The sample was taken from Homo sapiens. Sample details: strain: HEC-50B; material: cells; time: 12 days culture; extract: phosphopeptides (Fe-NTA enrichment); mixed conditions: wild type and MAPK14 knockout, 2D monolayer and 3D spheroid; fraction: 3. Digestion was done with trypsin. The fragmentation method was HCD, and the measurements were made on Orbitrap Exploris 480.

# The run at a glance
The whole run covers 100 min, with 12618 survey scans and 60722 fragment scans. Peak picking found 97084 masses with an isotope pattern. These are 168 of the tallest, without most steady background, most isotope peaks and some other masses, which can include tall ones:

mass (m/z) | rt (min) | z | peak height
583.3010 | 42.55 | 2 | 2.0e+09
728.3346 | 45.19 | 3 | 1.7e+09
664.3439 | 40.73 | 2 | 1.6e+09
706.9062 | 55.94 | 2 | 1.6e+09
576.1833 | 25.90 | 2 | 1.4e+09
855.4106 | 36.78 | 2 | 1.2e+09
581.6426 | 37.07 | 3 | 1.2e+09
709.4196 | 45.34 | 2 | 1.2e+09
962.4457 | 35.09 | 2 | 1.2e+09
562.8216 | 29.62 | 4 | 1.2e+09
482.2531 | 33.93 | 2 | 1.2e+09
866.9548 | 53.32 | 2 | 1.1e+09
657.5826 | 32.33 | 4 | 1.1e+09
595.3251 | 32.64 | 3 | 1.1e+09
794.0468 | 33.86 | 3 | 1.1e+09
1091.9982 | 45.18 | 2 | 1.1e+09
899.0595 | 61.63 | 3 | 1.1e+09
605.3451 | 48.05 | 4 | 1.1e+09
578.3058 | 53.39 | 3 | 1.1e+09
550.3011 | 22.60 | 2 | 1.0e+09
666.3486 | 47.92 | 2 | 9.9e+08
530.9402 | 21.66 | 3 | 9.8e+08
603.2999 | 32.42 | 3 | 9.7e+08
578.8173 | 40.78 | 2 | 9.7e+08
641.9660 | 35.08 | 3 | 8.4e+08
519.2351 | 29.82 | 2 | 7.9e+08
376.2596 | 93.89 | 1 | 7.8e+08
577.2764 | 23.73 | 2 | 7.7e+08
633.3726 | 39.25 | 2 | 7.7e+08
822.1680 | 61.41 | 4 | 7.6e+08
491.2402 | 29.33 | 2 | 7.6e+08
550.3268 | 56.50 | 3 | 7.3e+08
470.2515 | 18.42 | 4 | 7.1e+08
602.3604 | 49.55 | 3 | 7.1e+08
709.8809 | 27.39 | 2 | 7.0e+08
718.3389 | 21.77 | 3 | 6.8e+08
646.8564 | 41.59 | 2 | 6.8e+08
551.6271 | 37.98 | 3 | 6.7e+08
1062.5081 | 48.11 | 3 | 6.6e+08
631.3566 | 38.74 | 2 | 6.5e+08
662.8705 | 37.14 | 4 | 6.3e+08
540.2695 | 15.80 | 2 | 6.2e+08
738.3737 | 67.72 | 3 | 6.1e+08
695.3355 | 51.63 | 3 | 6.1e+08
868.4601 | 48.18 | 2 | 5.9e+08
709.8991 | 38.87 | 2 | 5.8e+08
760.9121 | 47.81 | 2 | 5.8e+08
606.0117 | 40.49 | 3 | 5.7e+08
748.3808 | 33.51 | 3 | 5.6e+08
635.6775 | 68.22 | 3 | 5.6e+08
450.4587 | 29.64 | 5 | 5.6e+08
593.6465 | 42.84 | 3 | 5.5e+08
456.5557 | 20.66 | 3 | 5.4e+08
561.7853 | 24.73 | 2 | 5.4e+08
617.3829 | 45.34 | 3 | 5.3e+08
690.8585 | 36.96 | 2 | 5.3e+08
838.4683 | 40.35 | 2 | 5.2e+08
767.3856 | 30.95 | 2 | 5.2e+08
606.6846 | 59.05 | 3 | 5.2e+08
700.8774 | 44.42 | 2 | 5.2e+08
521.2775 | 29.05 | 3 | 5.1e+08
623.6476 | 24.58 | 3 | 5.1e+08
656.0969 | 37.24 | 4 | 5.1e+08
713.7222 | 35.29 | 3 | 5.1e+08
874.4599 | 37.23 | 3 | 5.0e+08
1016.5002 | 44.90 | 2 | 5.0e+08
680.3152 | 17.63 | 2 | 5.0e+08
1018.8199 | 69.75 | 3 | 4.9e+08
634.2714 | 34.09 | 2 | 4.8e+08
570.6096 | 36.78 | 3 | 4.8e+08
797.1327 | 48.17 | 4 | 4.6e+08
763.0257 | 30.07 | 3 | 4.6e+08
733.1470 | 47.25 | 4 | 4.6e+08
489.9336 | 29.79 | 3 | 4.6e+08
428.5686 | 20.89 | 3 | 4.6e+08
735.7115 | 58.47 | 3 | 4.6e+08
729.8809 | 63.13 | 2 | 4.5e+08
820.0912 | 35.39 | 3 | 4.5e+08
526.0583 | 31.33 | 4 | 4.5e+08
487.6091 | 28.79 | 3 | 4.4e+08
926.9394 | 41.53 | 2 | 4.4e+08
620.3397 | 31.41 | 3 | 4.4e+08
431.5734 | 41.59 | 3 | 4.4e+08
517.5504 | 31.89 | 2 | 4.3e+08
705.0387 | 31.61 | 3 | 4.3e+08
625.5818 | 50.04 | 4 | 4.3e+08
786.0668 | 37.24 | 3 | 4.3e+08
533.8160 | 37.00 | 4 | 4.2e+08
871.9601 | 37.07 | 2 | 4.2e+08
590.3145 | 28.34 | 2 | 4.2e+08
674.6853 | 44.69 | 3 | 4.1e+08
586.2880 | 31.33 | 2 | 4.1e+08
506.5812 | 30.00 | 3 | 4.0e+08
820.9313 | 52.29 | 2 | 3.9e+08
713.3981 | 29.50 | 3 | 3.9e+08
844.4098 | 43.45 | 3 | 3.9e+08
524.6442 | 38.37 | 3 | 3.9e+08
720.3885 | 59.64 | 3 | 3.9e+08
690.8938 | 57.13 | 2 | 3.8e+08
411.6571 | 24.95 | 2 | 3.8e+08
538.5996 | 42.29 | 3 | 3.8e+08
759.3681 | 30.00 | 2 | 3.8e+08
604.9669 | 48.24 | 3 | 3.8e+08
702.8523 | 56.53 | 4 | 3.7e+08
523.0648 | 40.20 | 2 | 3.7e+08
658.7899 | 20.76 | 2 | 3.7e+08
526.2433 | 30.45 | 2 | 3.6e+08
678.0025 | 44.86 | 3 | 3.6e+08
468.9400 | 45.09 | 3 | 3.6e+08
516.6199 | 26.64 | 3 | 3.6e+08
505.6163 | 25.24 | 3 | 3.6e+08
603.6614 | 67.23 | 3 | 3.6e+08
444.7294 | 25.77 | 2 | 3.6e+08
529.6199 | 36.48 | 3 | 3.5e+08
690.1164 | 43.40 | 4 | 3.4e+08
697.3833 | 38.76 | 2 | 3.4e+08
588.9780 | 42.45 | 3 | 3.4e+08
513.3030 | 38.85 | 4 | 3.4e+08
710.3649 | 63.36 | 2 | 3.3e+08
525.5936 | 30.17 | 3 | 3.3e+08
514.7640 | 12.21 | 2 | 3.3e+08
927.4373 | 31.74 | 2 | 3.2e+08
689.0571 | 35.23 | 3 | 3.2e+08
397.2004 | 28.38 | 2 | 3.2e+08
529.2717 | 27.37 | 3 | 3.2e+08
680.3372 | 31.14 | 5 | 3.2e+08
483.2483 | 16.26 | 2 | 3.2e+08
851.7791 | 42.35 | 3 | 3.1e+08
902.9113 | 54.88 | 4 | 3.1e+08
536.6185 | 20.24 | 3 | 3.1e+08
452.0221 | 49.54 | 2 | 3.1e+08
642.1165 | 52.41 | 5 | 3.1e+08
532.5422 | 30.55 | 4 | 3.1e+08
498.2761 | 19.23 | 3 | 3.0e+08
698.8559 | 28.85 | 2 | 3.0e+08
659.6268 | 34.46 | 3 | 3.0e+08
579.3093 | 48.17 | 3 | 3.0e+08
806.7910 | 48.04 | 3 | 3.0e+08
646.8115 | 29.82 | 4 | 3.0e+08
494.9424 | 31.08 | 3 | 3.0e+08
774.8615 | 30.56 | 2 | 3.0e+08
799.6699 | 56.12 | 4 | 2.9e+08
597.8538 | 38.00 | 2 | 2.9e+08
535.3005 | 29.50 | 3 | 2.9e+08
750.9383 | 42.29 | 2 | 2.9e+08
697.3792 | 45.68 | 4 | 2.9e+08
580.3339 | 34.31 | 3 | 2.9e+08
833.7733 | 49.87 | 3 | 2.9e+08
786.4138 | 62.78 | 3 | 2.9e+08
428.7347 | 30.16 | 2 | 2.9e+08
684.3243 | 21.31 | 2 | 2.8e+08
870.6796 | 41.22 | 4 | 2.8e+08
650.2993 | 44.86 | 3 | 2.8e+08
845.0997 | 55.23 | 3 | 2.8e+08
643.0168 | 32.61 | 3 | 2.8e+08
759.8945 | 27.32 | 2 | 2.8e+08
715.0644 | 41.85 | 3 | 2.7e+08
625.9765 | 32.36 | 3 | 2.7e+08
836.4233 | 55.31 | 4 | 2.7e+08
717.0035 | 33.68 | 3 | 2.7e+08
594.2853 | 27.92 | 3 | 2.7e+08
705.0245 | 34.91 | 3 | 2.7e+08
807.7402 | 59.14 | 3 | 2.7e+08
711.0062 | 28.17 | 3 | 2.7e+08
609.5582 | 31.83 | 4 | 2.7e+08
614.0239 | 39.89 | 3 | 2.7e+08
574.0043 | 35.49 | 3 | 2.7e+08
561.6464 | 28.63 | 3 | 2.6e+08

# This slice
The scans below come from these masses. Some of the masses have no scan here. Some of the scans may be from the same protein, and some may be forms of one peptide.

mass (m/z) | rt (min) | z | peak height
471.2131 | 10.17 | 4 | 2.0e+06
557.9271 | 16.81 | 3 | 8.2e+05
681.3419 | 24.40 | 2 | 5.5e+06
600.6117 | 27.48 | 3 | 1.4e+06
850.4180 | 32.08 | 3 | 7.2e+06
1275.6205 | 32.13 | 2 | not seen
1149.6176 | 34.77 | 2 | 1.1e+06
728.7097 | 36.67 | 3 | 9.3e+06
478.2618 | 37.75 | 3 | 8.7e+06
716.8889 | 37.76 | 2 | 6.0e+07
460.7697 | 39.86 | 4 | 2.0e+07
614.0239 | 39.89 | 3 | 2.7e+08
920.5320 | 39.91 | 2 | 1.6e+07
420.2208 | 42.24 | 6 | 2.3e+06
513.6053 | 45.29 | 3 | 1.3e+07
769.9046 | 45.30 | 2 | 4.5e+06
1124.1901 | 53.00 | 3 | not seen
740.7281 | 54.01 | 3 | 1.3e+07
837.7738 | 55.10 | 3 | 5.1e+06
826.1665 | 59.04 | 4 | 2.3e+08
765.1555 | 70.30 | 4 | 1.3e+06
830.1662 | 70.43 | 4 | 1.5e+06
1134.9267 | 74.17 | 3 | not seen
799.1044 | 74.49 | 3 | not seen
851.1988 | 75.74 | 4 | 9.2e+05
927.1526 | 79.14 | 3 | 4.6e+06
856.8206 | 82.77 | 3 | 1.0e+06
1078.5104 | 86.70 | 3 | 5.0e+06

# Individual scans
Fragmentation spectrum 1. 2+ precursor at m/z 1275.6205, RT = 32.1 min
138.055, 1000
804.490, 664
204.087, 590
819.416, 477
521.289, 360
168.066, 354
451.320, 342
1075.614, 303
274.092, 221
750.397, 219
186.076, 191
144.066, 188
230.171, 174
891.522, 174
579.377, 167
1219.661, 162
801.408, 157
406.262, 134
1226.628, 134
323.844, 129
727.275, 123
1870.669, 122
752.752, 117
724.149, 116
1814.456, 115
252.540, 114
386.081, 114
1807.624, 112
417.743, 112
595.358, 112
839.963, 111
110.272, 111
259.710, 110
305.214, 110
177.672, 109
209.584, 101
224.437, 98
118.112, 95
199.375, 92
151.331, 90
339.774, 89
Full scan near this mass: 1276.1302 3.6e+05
Peptide call: (+304.21)-TDTQS(+79.97)PTNTGSPSSPQQK(+304.21) selected as M+1 (confidence 80%) or (+304.21)-TDTQS(+79.97)PTN(+0.98)TGSPSSPQQK(+304.21) (confidence 15%)
Peak labels for the first candidate:
451.320 → y1 +K(+304.21)
579.377 → y2 +Q
804.490 → y4 +PQ
891.522 → y5 +S
1075.614 → y7 +PS
1219.661 → y9 +GS
406.262 → b1 +(+304.21)-T
521.289 → b2 +D
750.397 → b4 +TQ
819.416 → b5-H3PO4
305.214 → tag ion

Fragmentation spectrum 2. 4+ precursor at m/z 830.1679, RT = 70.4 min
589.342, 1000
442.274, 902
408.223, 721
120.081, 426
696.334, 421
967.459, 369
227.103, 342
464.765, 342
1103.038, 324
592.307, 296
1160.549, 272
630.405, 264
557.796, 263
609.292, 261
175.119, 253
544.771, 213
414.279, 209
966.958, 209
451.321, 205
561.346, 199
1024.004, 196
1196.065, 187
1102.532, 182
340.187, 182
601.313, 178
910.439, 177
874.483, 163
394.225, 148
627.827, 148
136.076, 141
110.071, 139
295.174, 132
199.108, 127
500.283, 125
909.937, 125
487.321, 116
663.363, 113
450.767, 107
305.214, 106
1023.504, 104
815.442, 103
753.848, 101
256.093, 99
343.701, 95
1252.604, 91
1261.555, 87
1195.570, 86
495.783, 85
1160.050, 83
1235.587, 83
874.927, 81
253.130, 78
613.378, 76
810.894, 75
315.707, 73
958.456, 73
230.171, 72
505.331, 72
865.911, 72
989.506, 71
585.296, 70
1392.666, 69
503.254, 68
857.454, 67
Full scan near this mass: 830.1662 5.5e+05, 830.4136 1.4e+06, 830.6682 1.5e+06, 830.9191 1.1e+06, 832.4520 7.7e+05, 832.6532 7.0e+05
Peptide call: (+304.21)-HFPELADSAINAQLDLC(+57.02)EDEDVSIRR (confidence 99%)
Peak labels:
175.119 → y1 +R
630.405 → y5
315.707 → y5²⁺
874.483 → y7 +ED
989.506 → y8 +D
696.334 → y11²⁺ +LC(+57.02)E
753.848 → y12²⁺ +D
909.937 → y15²⁺ +AQL
966.958 → y16²⁺ +N
1023.504 → y17²⁺ +I
1102.532 → y19²⁺ +SA
1160.050 → y20²⁺ +D
1195.570 → y21²⁺ +A
910.439 → y24³⁺ +PEL
442.274 → b1 +(+304.21)-H
589.342 → b2 +F
295.174 → b2²⁺
343.701 → b3²⁺ +P
815.442 → b4 +E
408.223 → b4²⁺
464.765 → b5²⁺ +L
500.283 → b6²⁺ +A
557.796 → b7²⁺ +D
601.313 → b8²⁺ +S
613.378 → y5-NH3
857.454 → y7-NH3
1261.555 → y10-NH3
865.911 → y14-NH3²⁺
592.307 → b8-H2O²⁺
627.827 → b9-H2O²⁺
414.279 → a1
561.346 → a2
199.108 → int(PE-CO)
227.103 → int(PE)
340.187 → int(PEL)
110.071 → H immonium
120.081 → F immonium
305.214 → tag ion
967.459 → y16²⁺ isotope
1024.004 → y17²⁺ isotope
1103.038 → y19²⁺ isotope
1196.065 → y21²⁺ isotope

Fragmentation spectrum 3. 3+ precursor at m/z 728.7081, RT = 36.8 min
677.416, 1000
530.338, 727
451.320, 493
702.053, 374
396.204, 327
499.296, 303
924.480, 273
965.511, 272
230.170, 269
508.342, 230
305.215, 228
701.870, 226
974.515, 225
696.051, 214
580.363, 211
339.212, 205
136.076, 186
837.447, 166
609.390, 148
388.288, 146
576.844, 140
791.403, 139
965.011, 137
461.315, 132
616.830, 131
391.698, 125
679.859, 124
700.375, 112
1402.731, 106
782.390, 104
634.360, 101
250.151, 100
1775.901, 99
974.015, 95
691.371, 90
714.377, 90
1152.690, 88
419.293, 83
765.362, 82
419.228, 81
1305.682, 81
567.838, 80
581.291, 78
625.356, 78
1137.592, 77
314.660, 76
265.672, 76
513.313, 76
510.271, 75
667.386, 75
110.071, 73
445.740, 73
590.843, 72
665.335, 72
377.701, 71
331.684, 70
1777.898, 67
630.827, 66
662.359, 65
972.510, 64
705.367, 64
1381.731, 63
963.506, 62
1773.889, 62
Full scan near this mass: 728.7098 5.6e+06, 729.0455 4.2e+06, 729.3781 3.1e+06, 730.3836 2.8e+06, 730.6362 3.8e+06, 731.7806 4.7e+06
Peptide call: (+304.21)-RS(+79.97)PGPPAGGVSC(+57.02)PEK(+304.21) (confidence 99%)
Peak labels:
451.320 → y1 +K(+304.21)
580.363 → y2 +E
677.416 → y3 +P
339.212 → y3²⁺
837.447 → y4 +C(+57.02)
419.228 → y4²⁺
924.480 → y5 +S
1137.592 → y8 +GGV
1305.682 → y10 +PA
1402.731 → y11 +P
701.870 → y11²⁺
461.315 → b1 +(+304.21)-R
314.660 → b2²⁺ +S(+79.97)
782.390 → b4 +PG
391.698 → b4²⁺
581.291 → b9²⁺
630.827 → b10²⁺ +V
530.338 → b2-H3PO4
265.672 → b2-H3PO4²⁺
765.362 → b4-NH3
625.356 → b11-H3PO4²⁺
665.335 → b11-H2O²⁺
705.367 → b12-H3PO4²⁺
696.051 → prec-H3PO4³⁺
305.215 → tag ion

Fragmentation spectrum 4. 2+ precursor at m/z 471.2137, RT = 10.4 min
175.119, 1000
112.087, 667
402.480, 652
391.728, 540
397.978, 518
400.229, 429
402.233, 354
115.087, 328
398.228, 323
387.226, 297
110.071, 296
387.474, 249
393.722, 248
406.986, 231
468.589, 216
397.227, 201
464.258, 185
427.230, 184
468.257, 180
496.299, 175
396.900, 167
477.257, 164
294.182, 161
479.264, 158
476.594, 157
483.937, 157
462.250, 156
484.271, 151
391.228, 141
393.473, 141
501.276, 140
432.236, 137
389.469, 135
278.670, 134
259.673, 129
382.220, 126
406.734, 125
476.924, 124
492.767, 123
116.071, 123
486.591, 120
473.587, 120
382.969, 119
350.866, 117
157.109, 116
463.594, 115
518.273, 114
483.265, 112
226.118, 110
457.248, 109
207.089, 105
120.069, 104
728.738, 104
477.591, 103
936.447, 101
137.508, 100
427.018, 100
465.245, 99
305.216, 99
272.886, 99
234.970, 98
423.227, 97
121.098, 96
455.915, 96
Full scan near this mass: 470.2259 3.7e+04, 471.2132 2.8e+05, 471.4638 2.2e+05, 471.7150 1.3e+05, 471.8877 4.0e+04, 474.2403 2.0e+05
Peptide call: none found

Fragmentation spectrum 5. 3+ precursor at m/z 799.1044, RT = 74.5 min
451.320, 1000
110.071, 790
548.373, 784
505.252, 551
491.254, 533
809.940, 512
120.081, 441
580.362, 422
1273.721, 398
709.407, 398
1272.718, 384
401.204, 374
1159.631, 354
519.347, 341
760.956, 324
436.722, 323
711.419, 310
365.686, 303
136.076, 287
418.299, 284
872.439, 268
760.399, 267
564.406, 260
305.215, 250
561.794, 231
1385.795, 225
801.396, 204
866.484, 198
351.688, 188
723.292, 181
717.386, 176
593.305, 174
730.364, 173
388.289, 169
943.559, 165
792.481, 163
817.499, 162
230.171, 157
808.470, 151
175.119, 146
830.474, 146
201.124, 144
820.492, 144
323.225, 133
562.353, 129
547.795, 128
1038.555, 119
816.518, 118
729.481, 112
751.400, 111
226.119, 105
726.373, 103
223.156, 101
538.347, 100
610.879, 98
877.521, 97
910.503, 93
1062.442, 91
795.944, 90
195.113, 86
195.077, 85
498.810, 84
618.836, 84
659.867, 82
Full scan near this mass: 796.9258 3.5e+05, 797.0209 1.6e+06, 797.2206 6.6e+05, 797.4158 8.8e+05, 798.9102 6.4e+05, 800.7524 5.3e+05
Peptide call: (+304.21)-C(+57.02)QHAAHIISELILTAQER selected as M+1 (confidence 99%)
Peak labels:
175.119 → y1 +R
717.386 → y6
830.474 → y7 +I
943.559 → y8 +L
1159.631 → y10 +SE
1272.718 → y11 +I
1385.795 → y12 +I
593.305 → b2 +(+304.21)-C(+57.02)Q
730.364 → b3 +H
365.686 → b3²⁺
801.396 → b4 +A
401.204 → b4²⁺
872.439 → b5 +A
436.722 → b5²⁺
505.252 → b6²⁺ +H
561.794 → b7²⁺ +I
726.373 → b10²⁺ +ISE
110.071 → H immonium
305.215 → tag ion
1273.721 → y11 isotope

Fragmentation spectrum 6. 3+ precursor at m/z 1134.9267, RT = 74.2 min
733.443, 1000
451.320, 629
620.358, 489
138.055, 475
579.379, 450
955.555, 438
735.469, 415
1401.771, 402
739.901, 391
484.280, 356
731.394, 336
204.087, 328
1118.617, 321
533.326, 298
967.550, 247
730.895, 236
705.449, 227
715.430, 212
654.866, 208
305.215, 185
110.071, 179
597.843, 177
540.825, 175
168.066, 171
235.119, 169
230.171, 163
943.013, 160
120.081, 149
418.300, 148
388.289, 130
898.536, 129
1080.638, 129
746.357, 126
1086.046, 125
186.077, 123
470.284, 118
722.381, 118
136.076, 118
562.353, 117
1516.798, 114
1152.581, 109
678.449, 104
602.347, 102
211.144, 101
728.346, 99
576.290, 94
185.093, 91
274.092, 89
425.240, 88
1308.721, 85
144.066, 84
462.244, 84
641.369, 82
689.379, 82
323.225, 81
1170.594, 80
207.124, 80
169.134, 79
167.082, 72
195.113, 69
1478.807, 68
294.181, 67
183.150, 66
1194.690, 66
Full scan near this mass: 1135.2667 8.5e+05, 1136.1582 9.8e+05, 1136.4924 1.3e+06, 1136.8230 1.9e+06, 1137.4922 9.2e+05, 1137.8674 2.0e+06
Peptide call: (+304.21)-IDSIPHLNNS(+79.97)TPLVDPSVYGYGVQK(+304.21) selected as M+1 (confidence 65%) or (+304.21)-IDSIPHLNNST(+79.97)PLVDPSVYGYGVQK(+304.21) selected as M+1 (confidence 35%)
Peak labels for the first candidate:
451.320 → y1 +K(+304.21)
579.379 → y2 +Q
678.449 → y3 +V
735.469 → y4 +G
898.536 → y5 +Y
955.555 → y6 +G
1118.617 → y7 +Y
1401.771 → y10 +PSV
1516.798 → y11 +D
418.300 → b1 +(+304.21)-I
533.326 → b2 +D
620.358 → b3 +S
733.443 → b4 +I
967.550 → b6 +PH
484.280 → b6²⁺
1080.638 → b7 +L
540.825 → b7²⁺
1194.690 → b8 +N
597.843 → b8²⁺
1308.721 → b9 +N
654.866 → b9²⁺
562.353 → y2-NH3
602.347 → b3-H2O
715.430 → b4-H2O
689.379 → b10-H3PO4²⁺
739.901 → b11-H3PO4²⁺
705.449 → a4
167.082 → int(PS-H2O)
183.150 → int(IP-CO)
185.093 → int(PS)
207.124 → int(PH-CO)
211.144 → int(IP)
235.119 → int(PH)
425.240 → int(PLVD)
462.244 → int(PHLN)
576.290 → int(PHLNN)
110.071 → H immonium
136.076 → Y immonium
305.215 → tag ion

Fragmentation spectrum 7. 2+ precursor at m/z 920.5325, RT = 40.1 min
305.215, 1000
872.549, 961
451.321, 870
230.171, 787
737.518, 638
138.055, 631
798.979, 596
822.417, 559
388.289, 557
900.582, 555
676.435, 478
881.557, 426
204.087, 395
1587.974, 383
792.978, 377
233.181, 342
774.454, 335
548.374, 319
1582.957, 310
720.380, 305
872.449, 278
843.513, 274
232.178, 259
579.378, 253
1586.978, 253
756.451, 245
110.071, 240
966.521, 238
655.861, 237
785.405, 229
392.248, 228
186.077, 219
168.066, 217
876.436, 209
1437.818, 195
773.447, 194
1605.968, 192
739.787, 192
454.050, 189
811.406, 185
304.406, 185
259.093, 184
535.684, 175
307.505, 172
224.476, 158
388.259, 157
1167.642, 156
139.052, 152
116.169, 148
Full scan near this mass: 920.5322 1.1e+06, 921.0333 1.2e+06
Peptide call: (+304.21)-K(+304.21)YPS(+79.97)PQK(+304.21) (confidence 95%)
Peak labels:
451.321 → y1 +K(+304.21)
579.378 → y2 +Q
676.435 → y3 +P
737.518 → b1 +(+304.21)-K(+304.21)
900.582 → b2 +Y
305.215 → tag ion

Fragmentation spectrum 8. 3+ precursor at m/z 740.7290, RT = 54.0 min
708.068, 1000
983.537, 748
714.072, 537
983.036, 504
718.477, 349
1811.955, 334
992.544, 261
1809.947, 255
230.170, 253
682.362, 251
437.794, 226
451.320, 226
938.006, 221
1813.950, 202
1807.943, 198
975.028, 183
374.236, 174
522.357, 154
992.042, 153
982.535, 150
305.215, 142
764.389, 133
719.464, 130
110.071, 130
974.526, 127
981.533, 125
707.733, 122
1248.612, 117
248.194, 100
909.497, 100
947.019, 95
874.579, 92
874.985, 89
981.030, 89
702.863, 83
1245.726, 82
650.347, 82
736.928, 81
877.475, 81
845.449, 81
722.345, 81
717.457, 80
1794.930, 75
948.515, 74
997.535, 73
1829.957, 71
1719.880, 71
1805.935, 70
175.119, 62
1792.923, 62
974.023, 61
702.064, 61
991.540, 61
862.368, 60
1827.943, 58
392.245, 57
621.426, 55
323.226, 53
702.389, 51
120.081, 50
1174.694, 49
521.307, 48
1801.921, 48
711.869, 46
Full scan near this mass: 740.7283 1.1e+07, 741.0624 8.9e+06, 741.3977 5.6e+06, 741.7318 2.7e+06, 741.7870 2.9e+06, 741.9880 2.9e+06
Peptide call: (+304.21)-S(+79.97)FENLANADRPVAK(+304.21) (confidence 99%)
Peak labels:
451.320 → y1 +K(+304.21)
522.357 → y2 +A
621.426 → y3 +V
718.477 → y4 +P
874.579 → y5 +R
437.794 → y5²⁺
1174.694 → y8 +NAD
1245.726 → y9 +A
736.928 → y11²⁺ +NL
874.985 → y13²⁺ +FE
862.368 → b4
521.307 → b2-H3PO4
650.347 → b3-H3PO4
764.389 → b4-H3PO4
877.475 → b5-H3PO4
948.515 → b6-H3PO4
1248.612 → b9-H3PO4
702.863 → b10-H3PO4²⁺
708.068 → prec-H3PO4³⁺
120.081 → F immonium
305.215 → tag ion

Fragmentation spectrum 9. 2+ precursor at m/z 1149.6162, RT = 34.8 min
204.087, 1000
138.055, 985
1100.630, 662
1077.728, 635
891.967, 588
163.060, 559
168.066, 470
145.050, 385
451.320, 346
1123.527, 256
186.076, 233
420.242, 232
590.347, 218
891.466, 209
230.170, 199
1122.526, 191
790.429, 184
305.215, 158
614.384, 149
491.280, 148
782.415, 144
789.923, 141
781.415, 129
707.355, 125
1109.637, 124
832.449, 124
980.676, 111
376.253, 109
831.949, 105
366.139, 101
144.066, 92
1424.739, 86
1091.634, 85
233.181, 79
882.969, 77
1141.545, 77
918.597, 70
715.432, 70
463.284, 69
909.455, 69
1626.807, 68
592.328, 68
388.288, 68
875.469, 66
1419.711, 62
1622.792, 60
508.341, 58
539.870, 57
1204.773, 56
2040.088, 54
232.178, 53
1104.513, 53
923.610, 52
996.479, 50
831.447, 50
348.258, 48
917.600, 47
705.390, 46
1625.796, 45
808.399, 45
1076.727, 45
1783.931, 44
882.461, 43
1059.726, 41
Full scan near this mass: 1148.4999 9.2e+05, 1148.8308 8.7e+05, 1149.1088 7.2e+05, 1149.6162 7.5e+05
Peptide call: (+304.21)-ASEDTTSGS(+79.97)PPK(+304.21)K(+304.21) selected as M+1 (confidence 98%)
Peak labels:
451.320 → y1 +K(+304.21)
980.676 → y3 +PK(+304.21)
1077.728 → y4 +P
376.253 → b1 +(+304.21)-A
463.284 → b2 +S
592.328 → b3 +E
707.355 → b4 +D
808.399 → b5 +T
909.455 → b6 +T
996.479 → b7 +S
1122.526 → b9-H3PO4
348.258 → a1
305.215 → tag ion
1123.527 → b9-H3PO4 isotope

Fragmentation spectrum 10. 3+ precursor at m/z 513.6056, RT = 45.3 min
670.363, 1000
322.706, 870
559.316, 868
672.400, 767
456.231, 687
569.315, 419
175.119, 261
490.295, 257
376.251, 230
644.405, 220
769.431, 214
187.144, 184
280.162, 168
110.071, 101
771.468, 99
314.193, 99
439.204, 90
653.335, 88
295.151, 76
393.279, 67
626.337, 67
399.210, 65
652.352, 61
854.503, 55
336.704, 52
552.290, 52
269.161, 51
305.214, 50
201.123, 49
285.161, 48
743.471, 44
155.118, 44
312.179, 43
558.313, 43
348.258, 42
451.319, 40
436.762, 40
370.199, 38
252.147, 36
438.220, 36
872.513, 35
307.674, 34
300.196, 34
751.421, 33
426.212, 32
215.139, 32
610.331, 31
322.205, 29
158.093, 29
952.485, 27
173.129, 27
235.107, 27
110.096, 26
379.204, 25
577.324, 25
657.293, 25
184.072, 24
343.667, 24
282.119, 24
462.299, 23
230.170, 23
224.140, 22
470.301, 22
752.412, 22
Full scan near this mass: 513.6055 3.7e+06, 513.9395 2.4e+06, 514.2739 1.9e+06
Peptide call: (+304.21)-ANS(+79.97)LVTLGSHR (confidence 99%)
Peak labels:
175.119 → y1 +R
312.179 → y2 +H
399.210 → y3 +S
456.231 → y4 +G
569.315 → y5 +L
285.161 → y5²⁺
670.363 → y6 +T
769.431 → y7 +V
376.251 → b1 +(+304.21)-A
490.295 → b2 +N
657.293 → b3 +S(+79.97)
158.093 → y1-NH3
295.151 → y2-NH3
438.220 → y4-H2O
439.204 → y4-NH3
552.290 → y5-NH3
652.352 → y6-H2O
653.335 → y6-NH3
751.421 → y7-H2O
752.412 → y7-NH3
559.316 → b3-H3PO4
672.400 → b4-H3PO4
771.468 → b5-H3PO4
872.513 → b6-H3PO4
952.485 → b6-H2O
348.258 → a1
462.299 → a2
173.129 → int(VT-CO)
187.144 → int(TL-CO)
201.123 → int(VT)
215.139 → int(TL)
282.119 → int(GSH)
110.071 → H immonium
305.214 → tag ion

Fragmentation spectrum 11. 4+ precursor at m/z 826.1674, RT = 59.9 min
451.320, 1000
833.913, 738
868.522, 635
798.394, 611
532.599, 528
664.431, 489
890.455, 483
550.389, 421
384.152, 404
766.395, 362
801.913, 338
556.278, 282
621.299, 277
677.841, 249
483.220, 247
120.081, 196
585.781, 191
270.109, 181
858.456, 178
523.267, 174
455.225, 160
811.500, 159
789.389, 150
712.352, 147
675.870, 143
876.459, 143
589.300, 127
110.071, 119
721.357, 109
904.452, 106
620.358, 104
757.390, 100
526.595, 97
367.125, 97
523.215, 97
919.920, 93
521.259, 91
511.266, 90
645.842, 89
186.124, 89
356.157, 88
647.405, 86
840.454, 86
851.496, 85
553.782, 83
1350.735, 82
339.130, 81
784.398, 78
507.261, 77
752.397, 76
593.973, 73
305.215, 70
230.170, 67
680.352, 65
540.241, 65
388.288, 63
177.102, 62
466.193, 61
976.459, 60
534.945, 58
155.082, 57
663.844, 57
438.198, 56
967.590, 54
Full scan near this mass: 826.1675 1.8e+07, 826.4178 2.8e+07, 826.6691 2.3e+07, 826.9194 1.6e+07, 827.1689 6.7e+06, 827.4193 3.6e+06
Peptide call: YDDFIFVLDIISRLM(+15.99)QVGEEFC(+57.02)GSK(+304.21) (confidence 60%) or (+304.21)-LM(+15.99)YEHNLQRTAC(+57.02)NMTYGSFGGVK(+304.21) (confidence 15%)
Peak labels for the first candidate:
451.320 → y1 +K(+304.21)
507.261 → y6-H2O²⁺
120.081 → F immonium
305.215 → tag ion

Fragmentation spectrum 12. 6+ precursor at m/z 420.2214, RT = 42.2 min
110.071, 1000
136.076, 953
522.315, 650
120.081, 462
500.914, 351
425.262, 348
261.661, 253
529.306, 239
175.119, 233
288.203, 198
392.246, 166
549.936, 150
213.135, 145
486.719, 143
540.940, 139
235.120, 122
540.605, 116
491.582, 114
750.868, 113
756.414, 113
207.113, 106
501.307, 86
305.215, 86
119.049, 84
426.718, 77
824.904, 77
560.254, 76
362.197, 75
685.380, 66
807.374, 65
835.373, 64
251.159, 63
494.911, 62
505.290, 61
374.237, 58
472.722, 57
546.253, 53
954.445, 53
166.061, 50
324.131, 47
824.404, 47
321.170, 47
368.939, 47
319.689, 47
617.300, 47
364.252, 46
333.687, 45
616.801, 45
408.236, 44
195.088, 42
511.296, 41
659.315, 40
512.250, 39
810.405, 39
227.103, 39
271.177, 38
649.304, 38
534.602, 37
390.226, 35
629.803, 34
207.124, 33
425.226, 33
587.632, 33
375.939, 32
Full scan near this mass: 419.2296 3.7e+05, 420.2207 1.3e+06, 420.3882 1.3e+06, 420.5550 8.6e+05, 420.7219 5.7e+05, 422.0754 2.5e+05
Peptide call: (+304.21)-SHHGEHERPEFIAYPHLR (confidence 99%)
Peak labels:
175.119 → y1 +R
288.203 → y2 +L
425.262 → y3 +H
213.135 → y3²⁺
522.315 → y4 +P
261.661 → y4²⁺
685.380 → y5 +Y
756.414 → y6 +A
392.246 → b1 +(+304.21)-S
529.306 → b2 +H
333.687 → b3²⁺ +H
362.197 → b4²⁺ +G
426.718 → b5²⁺ +E
750.868 → b10²⁺
500.914 → b10³⁺
824.404 → b11²⁺ +F
549.936 → b11³⁺
587.632 → b12³⁺ +I
271.177 → y2-NH3
408.236 → y3-NH3
505.290 → y4-NH3
511.296 → b2-H2O
364.252 → a1
501.307 → a2
195.088 → int(HG)
207.124 → int(PH-CO)
227.103 → int(PE)
235.120 → int(PH)
324.131 → int(HGE)
512.250 → int(ERPE)
110.071 → H immonium
120.081 → F immonium
136.076 → Y immonium
305.215 → tag ion
824.904 → b11²⁺ isotope

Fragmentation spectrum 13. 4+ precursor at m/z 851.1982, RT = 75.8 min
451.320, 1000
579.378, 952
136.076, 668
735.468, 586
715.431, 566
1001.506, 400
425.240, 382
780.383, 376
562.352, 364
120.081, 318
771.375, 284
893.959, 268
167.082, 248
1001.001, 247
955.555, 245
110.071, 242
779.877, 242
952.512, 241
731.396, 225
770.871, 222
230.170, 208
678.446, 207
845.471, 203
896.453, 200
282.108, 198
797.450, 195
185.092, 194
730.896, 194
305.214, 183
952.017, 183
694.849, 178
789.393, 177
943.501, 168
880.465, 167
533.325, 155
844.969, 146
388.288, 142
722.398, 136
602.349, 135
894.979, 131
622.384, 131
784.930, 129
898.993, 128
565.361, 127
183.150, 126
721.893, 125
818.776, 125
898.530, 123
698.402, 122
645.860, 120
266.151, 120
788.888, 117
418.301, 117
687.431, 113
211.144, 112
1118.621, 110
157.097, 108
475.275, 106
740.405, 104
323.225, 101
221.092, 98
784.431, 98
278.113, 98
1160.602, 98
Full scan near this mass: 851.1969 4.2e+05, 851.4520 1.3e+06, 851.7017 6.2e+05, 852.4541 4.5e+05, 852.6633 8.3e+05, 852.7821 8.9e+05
Peptide call: (+304.21)-IDS(+79.97)IPHLNNSTPLVDPSVYGYGVQK(+304.21) (confidence 99%)
Peak labels:
451.320 → y1 +K(+304.21)
579.378 → y2 +Q
678.446 → y3 +V
735.468 → y4 +G
898.530 → y5 +Y
955.555 → y6 +G
1118.621 → y7 +Y
418.301 → b1 +(+304.21)-I
533.325 → b2 +D
1160.602 → b7
694.849 → b9²⁺ +NN
788.888 → b11²⁺ +ST
893.959 → b13²⁺ +PL
943.501 → b14²⁺ +V
1001.001 → b15²⁺ +D
562.352 → y2-NH3
602.349 → b3-H3PO4
715.431 → b4-H3PO4
475.275 → b6-H3PO4²⁺
645.860 → b9-H3PO4²⁺
779.877 → b11-H2O²⁺
780.383 → b11-NH3²⁺
844.969 → b13-H3PO4²⁺
952.017 → b15-H3PO4²⁺
157.097 → int(GV)
167.082 → int(PS-H2O)
183.150 → int(IP-CO)
185.092 → int(PS)
211.144 → int(IP)
221.092 → int(YG)
278.113 → int(GYG)
425.240 → int(PLVD)
110.071 → H immonium
136.076 → Y immonium
305.214 → tag ion
789.393 → b11²⁺ isotope
845.471 → b13-H3PO4²⁺ isotope
952.512 → b15-H3PO4²⁺ isotope
1001.506 → b15²⁺ isotope

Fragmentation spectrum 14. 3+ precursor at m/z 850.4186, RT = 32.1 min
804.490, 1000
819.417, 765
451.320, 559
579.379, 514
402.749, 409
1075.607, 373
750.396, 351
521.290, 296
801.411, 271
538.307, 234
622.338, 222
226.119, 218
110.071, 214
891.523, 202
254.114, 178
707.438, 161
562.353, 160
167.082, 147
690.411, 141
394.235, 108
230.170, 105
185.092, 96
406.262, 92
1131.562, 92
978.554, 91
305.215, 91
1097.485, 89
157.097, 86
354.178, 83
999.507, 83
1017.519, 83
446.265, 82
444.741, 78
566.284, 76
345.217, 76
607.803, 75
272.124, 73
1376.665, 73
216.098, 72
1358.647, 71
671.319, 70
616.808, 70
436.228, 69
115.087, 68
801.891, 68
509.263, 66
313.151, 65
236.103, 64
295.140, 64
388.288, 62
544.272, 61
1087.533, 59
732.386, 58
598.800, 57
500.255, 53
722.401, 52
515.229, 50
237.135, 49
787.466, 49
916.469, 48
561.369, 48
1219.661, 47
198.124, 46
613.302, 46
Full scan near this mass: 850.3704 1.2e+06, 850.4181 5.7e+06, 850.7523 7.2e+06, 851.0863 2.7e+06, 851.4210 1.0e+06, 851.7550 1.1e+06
Peptide call: (+304.21)-TDTQS(+79.97)PTNTGSPSSPQQK(+304.21) (confidence 98%)
Peak labels:
451.320 → y1 +K(+304.21)
579.379 → y2 +Q
707.438 → y3 +Q
804.490 → y4 +P
402.749 → y4²⁺
891.523 → y5 +S
446.265 → y5²⁺
978.554 → y6 +S
1075.607 → y7 +P
538.307 → y7²⁺
1219.661 → y9 +GS
406.262 → b1 +(+304.21)-T
521.290 → b2 +D
622.338 → b3 +T
750.396 → b4 +Q
561.369 → y2-H2O
562.353 → y2-NH3
690.411 → y3-NH3
787.466 → y4-NH3
394.235 → y4-NH3²⁺
732.386 → b4-H2O
819.417 → b5-H3PO4
916.469 → b6-H3PO4
1017.519 → b7-H3PO4
1097.485 → b7-H2O
1131.562 → b8-H3PO4
1376.665 → b11-H3PO4
722.401 → a4
157.097 → int(SP-CO)
167.082 → int(SP-H2O)
185.092 → int(SP)
198.124 → int(PQ-CO)
216.098 → int(TN)
226.119 → int(PQ)
254.114 → int(SPS-H2O)
272.124 → int(SPS)
295.140 → int(PTN-H2O)
313.151 → int(PTN)
354.178 → int(PQQ)
305.215 → tag ion

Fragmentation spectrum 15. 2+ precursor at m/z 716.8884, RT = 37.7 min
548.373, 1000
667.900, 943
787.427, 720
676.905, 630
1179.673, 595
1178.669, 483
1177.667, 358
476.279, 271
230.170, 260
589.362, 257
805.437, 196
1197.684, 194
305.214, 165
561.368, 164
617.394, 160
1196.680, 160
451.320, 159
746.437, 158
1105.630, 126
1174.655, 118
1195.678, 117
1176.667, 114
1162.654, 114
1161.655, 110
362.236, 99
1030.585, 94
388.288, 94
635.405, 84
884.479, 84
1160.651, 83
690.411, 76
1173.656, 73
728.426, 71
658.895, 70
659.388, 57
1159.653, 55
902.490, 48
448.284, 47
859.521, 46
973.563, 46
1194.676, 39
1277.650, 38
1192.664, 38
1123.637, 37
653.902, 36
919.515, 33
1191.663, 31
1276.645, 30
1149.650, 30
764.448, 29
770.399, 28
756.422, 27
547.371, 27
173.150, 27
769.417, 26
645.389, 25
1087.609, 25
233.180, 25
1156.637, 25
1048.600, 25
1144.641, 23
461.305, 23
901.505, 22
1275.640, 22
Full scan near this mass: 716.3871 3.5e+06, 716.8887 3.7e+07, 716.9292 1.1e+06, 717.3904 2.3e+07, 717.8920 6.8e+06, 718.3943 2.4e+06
Peptide call: (+304.21)-GNLES(+79.97)PK(+304.21) (confidence 90%)
Peak labels:
451.320 → y1 +K(+304.21)
548.373 → y2 +P
362.236 → b1 +(+304.21)-G
476.279 → b2 +N
589.362 → b3 +L
617.394 → y3-H3PO4
746.437 → y4-H3PO4
859.521 → y5-H3PO4
973.563 → y6-H3PO4
787.427 → b5-H3PO4
884.479 → b6-H3PO4
448.284 → a2
561.368 → a3
667.900 → prec-H3PO4²⁺
305.214 → tag ion

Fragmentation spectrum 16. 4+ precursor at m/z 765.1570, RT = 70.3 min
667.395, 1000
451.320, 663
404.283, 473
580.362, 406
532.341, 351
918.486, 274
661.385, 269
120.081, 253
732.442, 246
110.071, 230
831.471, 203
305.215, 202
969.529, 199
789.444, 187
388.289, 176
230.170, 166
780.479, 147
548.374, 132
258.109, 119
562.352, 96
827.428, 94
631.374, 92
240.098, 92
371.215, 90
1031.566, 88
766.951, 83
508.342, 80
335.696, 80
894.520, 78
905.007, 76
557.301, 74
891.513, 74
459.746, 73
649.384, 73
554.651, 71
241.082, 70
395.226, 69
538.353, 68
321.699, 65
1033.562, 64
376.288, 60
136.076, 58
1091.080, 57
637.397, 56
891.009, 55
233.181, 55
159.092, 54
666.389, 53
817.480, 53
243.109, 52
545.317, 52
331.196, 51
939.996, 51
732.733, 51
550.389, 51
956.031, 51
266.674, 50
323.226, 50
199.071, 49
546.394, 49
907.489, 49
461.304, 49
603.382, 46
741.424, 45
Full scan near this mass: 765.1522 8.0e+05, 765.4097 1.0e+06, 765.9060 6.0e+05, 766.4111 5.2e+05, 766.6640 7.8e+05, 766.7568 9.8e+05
Peptide call: (+304.21)-VQEQELK(+304.21)S(+79.97)EFEQNLSEK(+304.21) (confidence 99%)
Peak labels:
451.320 → y1 +K(+304.21)
580.362 → y2 +E
667.395 → y3 +S
780.479 → y4 +L
894.520 → y5 +N
404.283 → b1 +(+304.21)-V
532.341 → b2 +Q
661.385 → b3 +E
789.444 → b4 +Q
918.486 → b5 +E
1031.566 → b6 +L
732.442 → b7²⁺ +K(+304.21)
562.352 → y2-H2O
649.384 → y3-H2O
766.951 → b8-H3PO4²⁺
831.471 → b9-H3PO4²⁺
905.007 → b10-H3PO4²⁺
969.529 → b11-H3PO4²⁺
1033.562 → b12-H3PO4²⁺
376.288 → a1
240.098 → int(QE-H2O)
243.109 → int(QN)
258.109 → int(QE)
546.394 → int(LK(+304.21))
120.081 → F immonium
305.215 → tag ion

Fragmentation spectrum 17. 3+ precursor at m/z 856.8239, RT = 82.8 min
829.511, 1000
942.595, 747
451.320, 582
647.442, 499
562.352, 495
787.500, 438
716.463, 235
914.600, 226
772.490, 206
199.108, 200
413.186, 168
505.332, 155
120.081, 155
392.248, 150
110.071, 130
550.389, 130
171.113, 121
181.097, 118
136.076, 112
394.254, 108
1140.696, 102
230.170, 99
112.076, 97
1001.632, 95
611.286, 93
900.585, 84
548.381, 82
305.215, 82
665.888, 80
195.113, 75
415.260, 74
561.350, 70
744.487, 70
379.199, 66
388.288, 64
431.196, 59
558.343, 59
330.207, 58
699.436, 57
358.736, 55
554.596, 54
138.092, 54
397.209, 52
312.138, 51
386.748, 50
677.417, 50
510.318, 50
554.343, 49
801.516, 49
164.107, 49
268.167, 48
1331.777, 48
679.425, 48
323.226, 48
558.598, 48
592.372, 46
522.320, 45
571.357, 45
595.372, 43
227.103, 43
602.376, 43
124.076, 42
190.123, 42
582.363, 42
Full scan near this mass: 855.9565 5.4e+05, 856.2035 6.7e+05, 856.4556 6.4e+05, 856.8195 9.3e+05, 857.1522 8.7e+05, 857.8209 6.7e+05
Peptide call: (+304.21)-SLGPLGIPTPTMTLAS(+79.97)PVK(+304.21) (confidence 90%)
Peak labels:
451.320 → y1 +K(+304.21)
550.389 → y2 +V
647.442 → y3 +P
392.248 → b1 +(+304.21)-S
505.332 → b2 +L
562.352 → b3 +G
772.490 → b5 +PL
829.511 → b6 +G
942.595 → b7 +I
1140.696 → b9 +PT
716.463 → y4-H3PO4
358.736 → y4-H3PO4²⁺
787.500 → y5-H3PO4
394.254 → y5-H3PO4²⁺
900.585 → y6-H3PO4
1001.632 → y7-H3PO4
665.888 → y10-H3PO4²⁺
801.516 → a6
914.600 → a7
171.113 → int(LG)
181.097 → int(PT-H2O)
199.108 → int(PT)
268.167 → int(LGP)
397.209 → int(PTPT)
431.196 → int(TPTM)
305.215 → tag ion

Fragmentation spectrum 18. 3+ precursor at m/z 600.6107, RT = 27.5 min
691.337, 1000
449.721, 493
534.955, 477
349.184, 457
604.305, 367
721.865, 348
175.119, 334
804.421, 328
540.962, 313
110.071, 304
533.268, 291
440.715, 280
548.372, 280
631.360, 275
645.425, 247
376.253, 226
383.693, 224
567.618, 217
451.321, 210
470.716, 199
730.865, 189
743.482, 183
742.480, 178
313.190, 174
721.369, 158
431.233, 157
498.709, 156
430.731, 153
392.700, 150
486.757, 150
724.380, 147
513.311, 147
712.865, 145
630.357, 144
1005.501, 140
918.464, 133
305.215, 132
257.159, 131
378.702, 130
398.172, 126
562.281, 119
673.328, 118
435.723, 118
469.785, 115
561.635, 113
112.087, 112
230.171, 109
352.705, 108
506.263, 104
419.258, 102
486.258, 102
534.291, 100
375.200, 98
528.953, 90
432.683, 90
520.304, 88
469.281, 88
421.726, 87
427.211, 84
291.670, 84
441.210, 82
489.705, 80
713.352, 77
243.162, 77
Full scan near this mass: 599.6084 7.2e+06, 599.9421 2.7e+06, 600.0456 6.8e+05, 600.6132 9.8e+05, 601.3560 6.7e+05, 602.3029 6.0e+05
Peptide call: (+304.21)-AHS(+79.97)DSNLSASAAER (confidence 99%)
Peak labels:
175.119 → y1 +R
375.200 → y3 +AE
533.268 → y5 +SA
604.305 → y6 +A
691.337 → y7 +S
804.421 → y8 +L
918.464 → y9 +N
1005.501 → y10 +S
376.253 → b1 +(+304.21)-A
513.311 → b2 +H
257.159 → b2²⁺
398.172 → b4²⁺ +S(+79.97)D
498.709 → b6²⁺ +SN
673.328 → y7-H2O
291.670 → b3-H3PO4²⁺
349.184 → b4-H3PO4²⁺
392.700 → b5-H3PO4²⁺
432.683 → b5-H2O²⁺
449.721 → b6-H3PO4²⁺
489.705 → b6-H2O²⁺
506.263 → b7-H3PO4²⁺
110.071 → H immonium
112.087 → R-NH3 immonium
305.215 → tag ion

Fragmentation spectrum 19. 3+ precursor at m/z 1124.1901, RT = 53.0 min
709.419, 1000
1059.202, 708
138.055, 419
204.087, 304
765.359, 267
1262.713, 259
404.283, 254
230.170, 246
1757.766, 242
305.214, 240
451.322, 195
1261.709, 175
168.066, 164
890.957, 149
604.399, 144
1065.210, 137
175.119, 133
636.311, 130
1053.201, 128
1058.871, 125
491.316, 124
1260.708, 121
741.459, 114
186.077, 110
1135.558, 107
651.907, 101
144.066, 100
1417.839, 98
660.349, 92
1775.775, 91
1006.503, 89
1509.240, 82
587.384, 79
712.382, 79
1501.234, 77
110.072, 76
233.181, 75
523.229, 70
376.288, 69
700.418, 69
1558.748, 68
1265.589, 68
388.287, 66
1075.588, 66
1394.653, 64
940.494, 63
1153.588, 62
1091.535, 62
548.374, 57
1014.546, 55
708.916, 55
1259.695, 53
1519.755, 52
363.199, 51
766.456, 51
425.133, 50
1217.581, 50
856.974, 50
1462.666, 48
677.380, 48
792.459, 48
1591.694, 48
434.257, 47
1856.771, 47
Peptide call: (+304.21)-VSLHK(+304.21)EDPS(+79.97)ES(+79.97)EEEQIEIC(+57.02)STR (confidence 99%)
Peak labels:
175.119 → y1 +R
363.199 → y3 +ST
523.229 → y4 +C(+57.02)
636.311 → y5 +I
765.359 → y6 +E
1006.503 → y8 +QI
404.283 → b1 +(+304.21)-V
491.316 → b2 +S
604.399 → b3 +L
741.459 → b4 +H
587.384 → b5²⁺ +K(+304.21)
651.907 → b6²⁺ +E
1417.839 → b7 +D
709.419 → b7²⁺
1591.694 → y13-H3PO4
700.418 → b7-H2O²⁺
792.459 → b9-H3PO4²⁺
856.974 → b10-H3PO4²⁺
376.288 → a1
1091.535 → prec-H3PO4³⁺
677.380 → int(K(+304.21)ED)
110.072 → H immonium
305.214 → tag ion

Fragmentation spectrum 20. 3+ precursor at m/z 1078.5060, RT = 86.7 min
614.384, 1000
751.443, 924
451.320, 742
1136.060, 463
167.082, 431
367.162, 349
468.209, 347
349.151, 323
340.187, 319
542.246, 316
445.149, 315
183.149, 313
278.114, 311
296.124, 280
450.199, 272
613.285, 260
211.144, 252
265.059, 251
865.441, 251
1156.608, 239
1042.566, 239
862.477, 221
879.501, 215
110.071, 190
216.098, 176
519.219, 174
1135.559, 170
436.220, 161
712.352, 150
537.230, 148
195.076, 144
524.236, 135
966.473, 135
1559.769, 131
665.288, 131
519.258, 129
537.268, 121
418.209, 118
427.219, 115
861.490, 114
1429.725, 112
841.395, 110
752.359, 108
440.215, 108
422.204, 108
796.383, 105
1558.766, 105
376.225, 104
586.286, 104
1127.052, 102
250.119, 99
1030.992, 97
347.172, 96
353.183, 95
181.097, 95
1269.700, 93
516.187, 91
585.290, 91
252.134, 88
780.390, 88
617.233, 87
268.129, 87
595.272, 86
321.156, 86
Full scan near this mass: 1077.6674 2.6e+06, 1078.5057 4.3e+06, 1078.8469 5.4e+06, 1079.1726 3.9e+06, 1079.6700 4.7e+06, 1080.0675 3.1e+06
Peptide call: none found

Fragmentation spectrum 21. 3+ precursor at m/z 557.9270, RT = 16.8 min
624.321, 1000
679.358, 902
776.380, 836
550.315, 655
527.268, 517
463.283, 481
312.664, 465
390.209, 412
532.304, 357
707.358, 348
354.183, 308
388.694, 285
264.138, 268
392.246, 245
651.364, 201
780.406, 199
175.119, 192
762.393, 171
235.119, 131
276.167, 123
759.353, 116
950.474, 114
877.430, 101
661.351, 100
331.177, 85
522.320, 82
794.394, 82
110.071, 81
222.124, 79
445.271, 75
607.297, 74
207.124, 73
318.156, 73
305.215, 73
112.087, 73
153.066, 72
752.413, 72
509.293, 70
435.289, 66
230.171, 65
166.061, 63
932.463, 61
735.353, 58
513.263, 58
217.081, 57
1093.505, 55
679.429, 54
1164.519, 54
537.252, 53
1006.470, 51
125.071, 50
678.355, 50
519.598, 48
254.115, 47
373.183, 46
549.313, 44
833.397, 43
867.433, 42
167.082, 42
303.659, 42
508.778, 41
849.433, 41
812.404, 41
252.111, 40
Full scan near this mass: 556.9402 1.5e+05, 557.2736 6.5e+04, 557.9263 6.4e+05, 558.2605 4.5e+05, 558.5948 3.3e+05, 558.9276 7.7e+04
Peptide call: (+304.21)-SASETST(+79.97)PHNTR (confidence 99%)
Peak labels:
175.119 → y1 +R
276.167 → y2 +T
390.209 → y3 +N
527.268 → y4 +H
264.138 → y4²⁺
624.321 → y5 +P
312.664 → y5²⁺
392.246 → b1 +(+304.21)-S
463.283 → b2 +A
550.315 → b3 +S
679.358 → b4 +E
780.406 → b5 +T
867.433 → b6 +S
373.183 → y3-NH3
607.297 → y5-NH3
303.659 → y5-H2O²⁺
707.358 → y6-H3PO4
354.183 → y6-H3PO4²⁺
794.394 → y7-H3PO4
445.271 → b2-H2O
532.304 → b3-H2O
661.351 → b4-H2O
762.393 → b5-H2O
849.433 → b6-H2O
950.474 → b7-H3PO4
435.289 → a2
522.320 → a3
651.364 → a4
752.413 → a5
207.124 → int(PH-CO)
217.081 → int(SE)
235.119 → int(PH)
252.111 → int(HN)
110.071 → H immonium
112.087 → R-NH3 immonium
305.215 → tag ion

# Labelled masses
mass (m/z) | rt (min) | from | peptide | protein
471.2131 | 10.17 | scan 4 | unassigned | -
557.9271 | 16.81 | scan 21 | (+304.21)-SASETST(+79.97)PHNTR | PDZD2
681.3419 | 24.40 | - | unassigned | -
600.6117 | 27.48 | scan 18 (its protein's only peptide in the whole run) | (+304.21)-AHS(+79.97)DSNLSASAAER | FAM199X (rests on one peptide)
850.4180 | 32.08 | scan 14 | (+304.21)-TDTQS(+79.97)PTNTGSPSSPQQK(+304.21) | PDZD2
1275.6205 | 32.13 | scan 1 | (+304.21)-TDTQS(+79.97)PTNTGSPSSPQQK(+304.21) selected as M+1 (uncertain) | PDZD2
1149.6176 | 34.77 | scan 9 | (+304.21)-ASEDTTSGS(+79.97)PPK(+304.21)K(+304.21) selected as M+1 | API5
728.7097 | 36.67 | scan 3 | (+304.21)-RS(+79.97)PGPPAGGVSC(+57.02)PEK(+304.21) | PDZD2
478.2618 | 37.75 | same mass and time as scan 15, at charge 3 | (+304.21)-GNLES(+79.97)PK(+304.21) | PDZD2
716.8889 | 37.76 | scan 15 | (+304.21)-GNLES(+79.97)PK(+304.21) | PDZD2
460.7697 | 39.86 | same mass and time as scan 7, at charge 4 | (+304.21)-K(+304.21)YPS(+79.97)PQK(+304.21) | RBM27
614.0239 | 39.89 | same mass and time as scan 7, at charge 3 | (+304.21)-K(+304.21)YPS(+79.97)PQK(+304.21) | RBM27
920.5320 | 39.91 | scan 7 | (+304.21)-K(+304.21)YPS(+79.97)PQK(+304.21) | RBM27
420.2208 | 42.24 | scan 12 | (+304.21)-SHHGEHERPEFIAYPHLR | COX6A1
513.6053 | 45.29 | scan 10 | (+304.21)-ANS(+79.97)LVTLGSHR | PDZD2
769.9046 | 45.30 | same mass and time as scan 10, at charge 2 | (+304.21)-ANS(+79.97)LVTLGSHR | PDZD2
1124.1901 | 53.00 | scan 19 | (+304.21)-VSLHK(+304.21)EDPS(+79.97)ES(+79.97)EEEQIEIC(+57.02)STR | PDZD2
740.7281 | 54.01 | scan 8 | (+304.21)-S(+79.97)FENLANADRPVAK(+304.21) | PDZD2
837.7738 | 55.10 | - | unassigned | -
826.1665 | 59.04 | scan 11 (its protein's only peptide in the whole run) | YDDFIFVLDIISRLM(+15.99)QVGEEFC(+57.02)GSK(+304.21) (uncertain) | VPS50, if the peptide is right (rests on one peptide)
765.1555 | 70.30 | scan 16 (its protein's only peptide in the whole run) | (+304.21)-VQEQELK(+304.21)S(+79.97)EFEQNLSEK(+304.21) | IMMT (rests on one peptide)
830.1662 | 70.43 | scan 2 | (+304.21)-HFPELADSAINAQLDLC(+57.02)EDEDVSIRR | API5
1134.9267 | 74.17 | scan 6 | (+304.21)-IDSIPHLNNS(+79.97)TPLVDPSVYGYGVQK(+304.21) selected as M+1 (site uncertain) | FUBP3
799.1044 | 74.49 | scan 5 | (+304.21)-C(+57.02)QHAAHIISELILTAQER selected as M+1 | FUBP3
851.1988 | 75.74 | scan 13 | (+304.21)-IDS(+79.97)IPHLNNSTPLVDPSVYGYGVQK(+304.21) | FUBP3
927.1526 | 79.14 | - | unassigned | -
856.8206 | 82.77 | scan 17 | (+304.21)-SLGPLGIPTPTMTLAS(+79.97)PVK(+304.21) | PDZD2
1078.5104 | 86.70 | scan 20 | unassigned | -

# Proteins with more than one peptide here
- Scans 1, 3, 8, 10, 14, 15, 17, 19 and 21: 8 peptides of PDZ domain-containing protein 2 (PDZD2, O15018). These scans cover residues 487-493, 918-928, 1093-1110, 1307-1318, 1584-1605, 2341-2354, 2445-2463 and 2520-2534 of its 2839 residues.
- Scans 2 and 9: 2 peptides of Apoptosis inhibitor 5 (API5, Q9BZZ5). These scans cover residues 55-80 and 456-468 of its 524 residues.
- Scans 5, 6 and 13: 2 peptides of Far upstream element-binding protein 3 (FUBP3, Q96I24). These scans cover residues 33-57 and 310-327 of its 572 residues.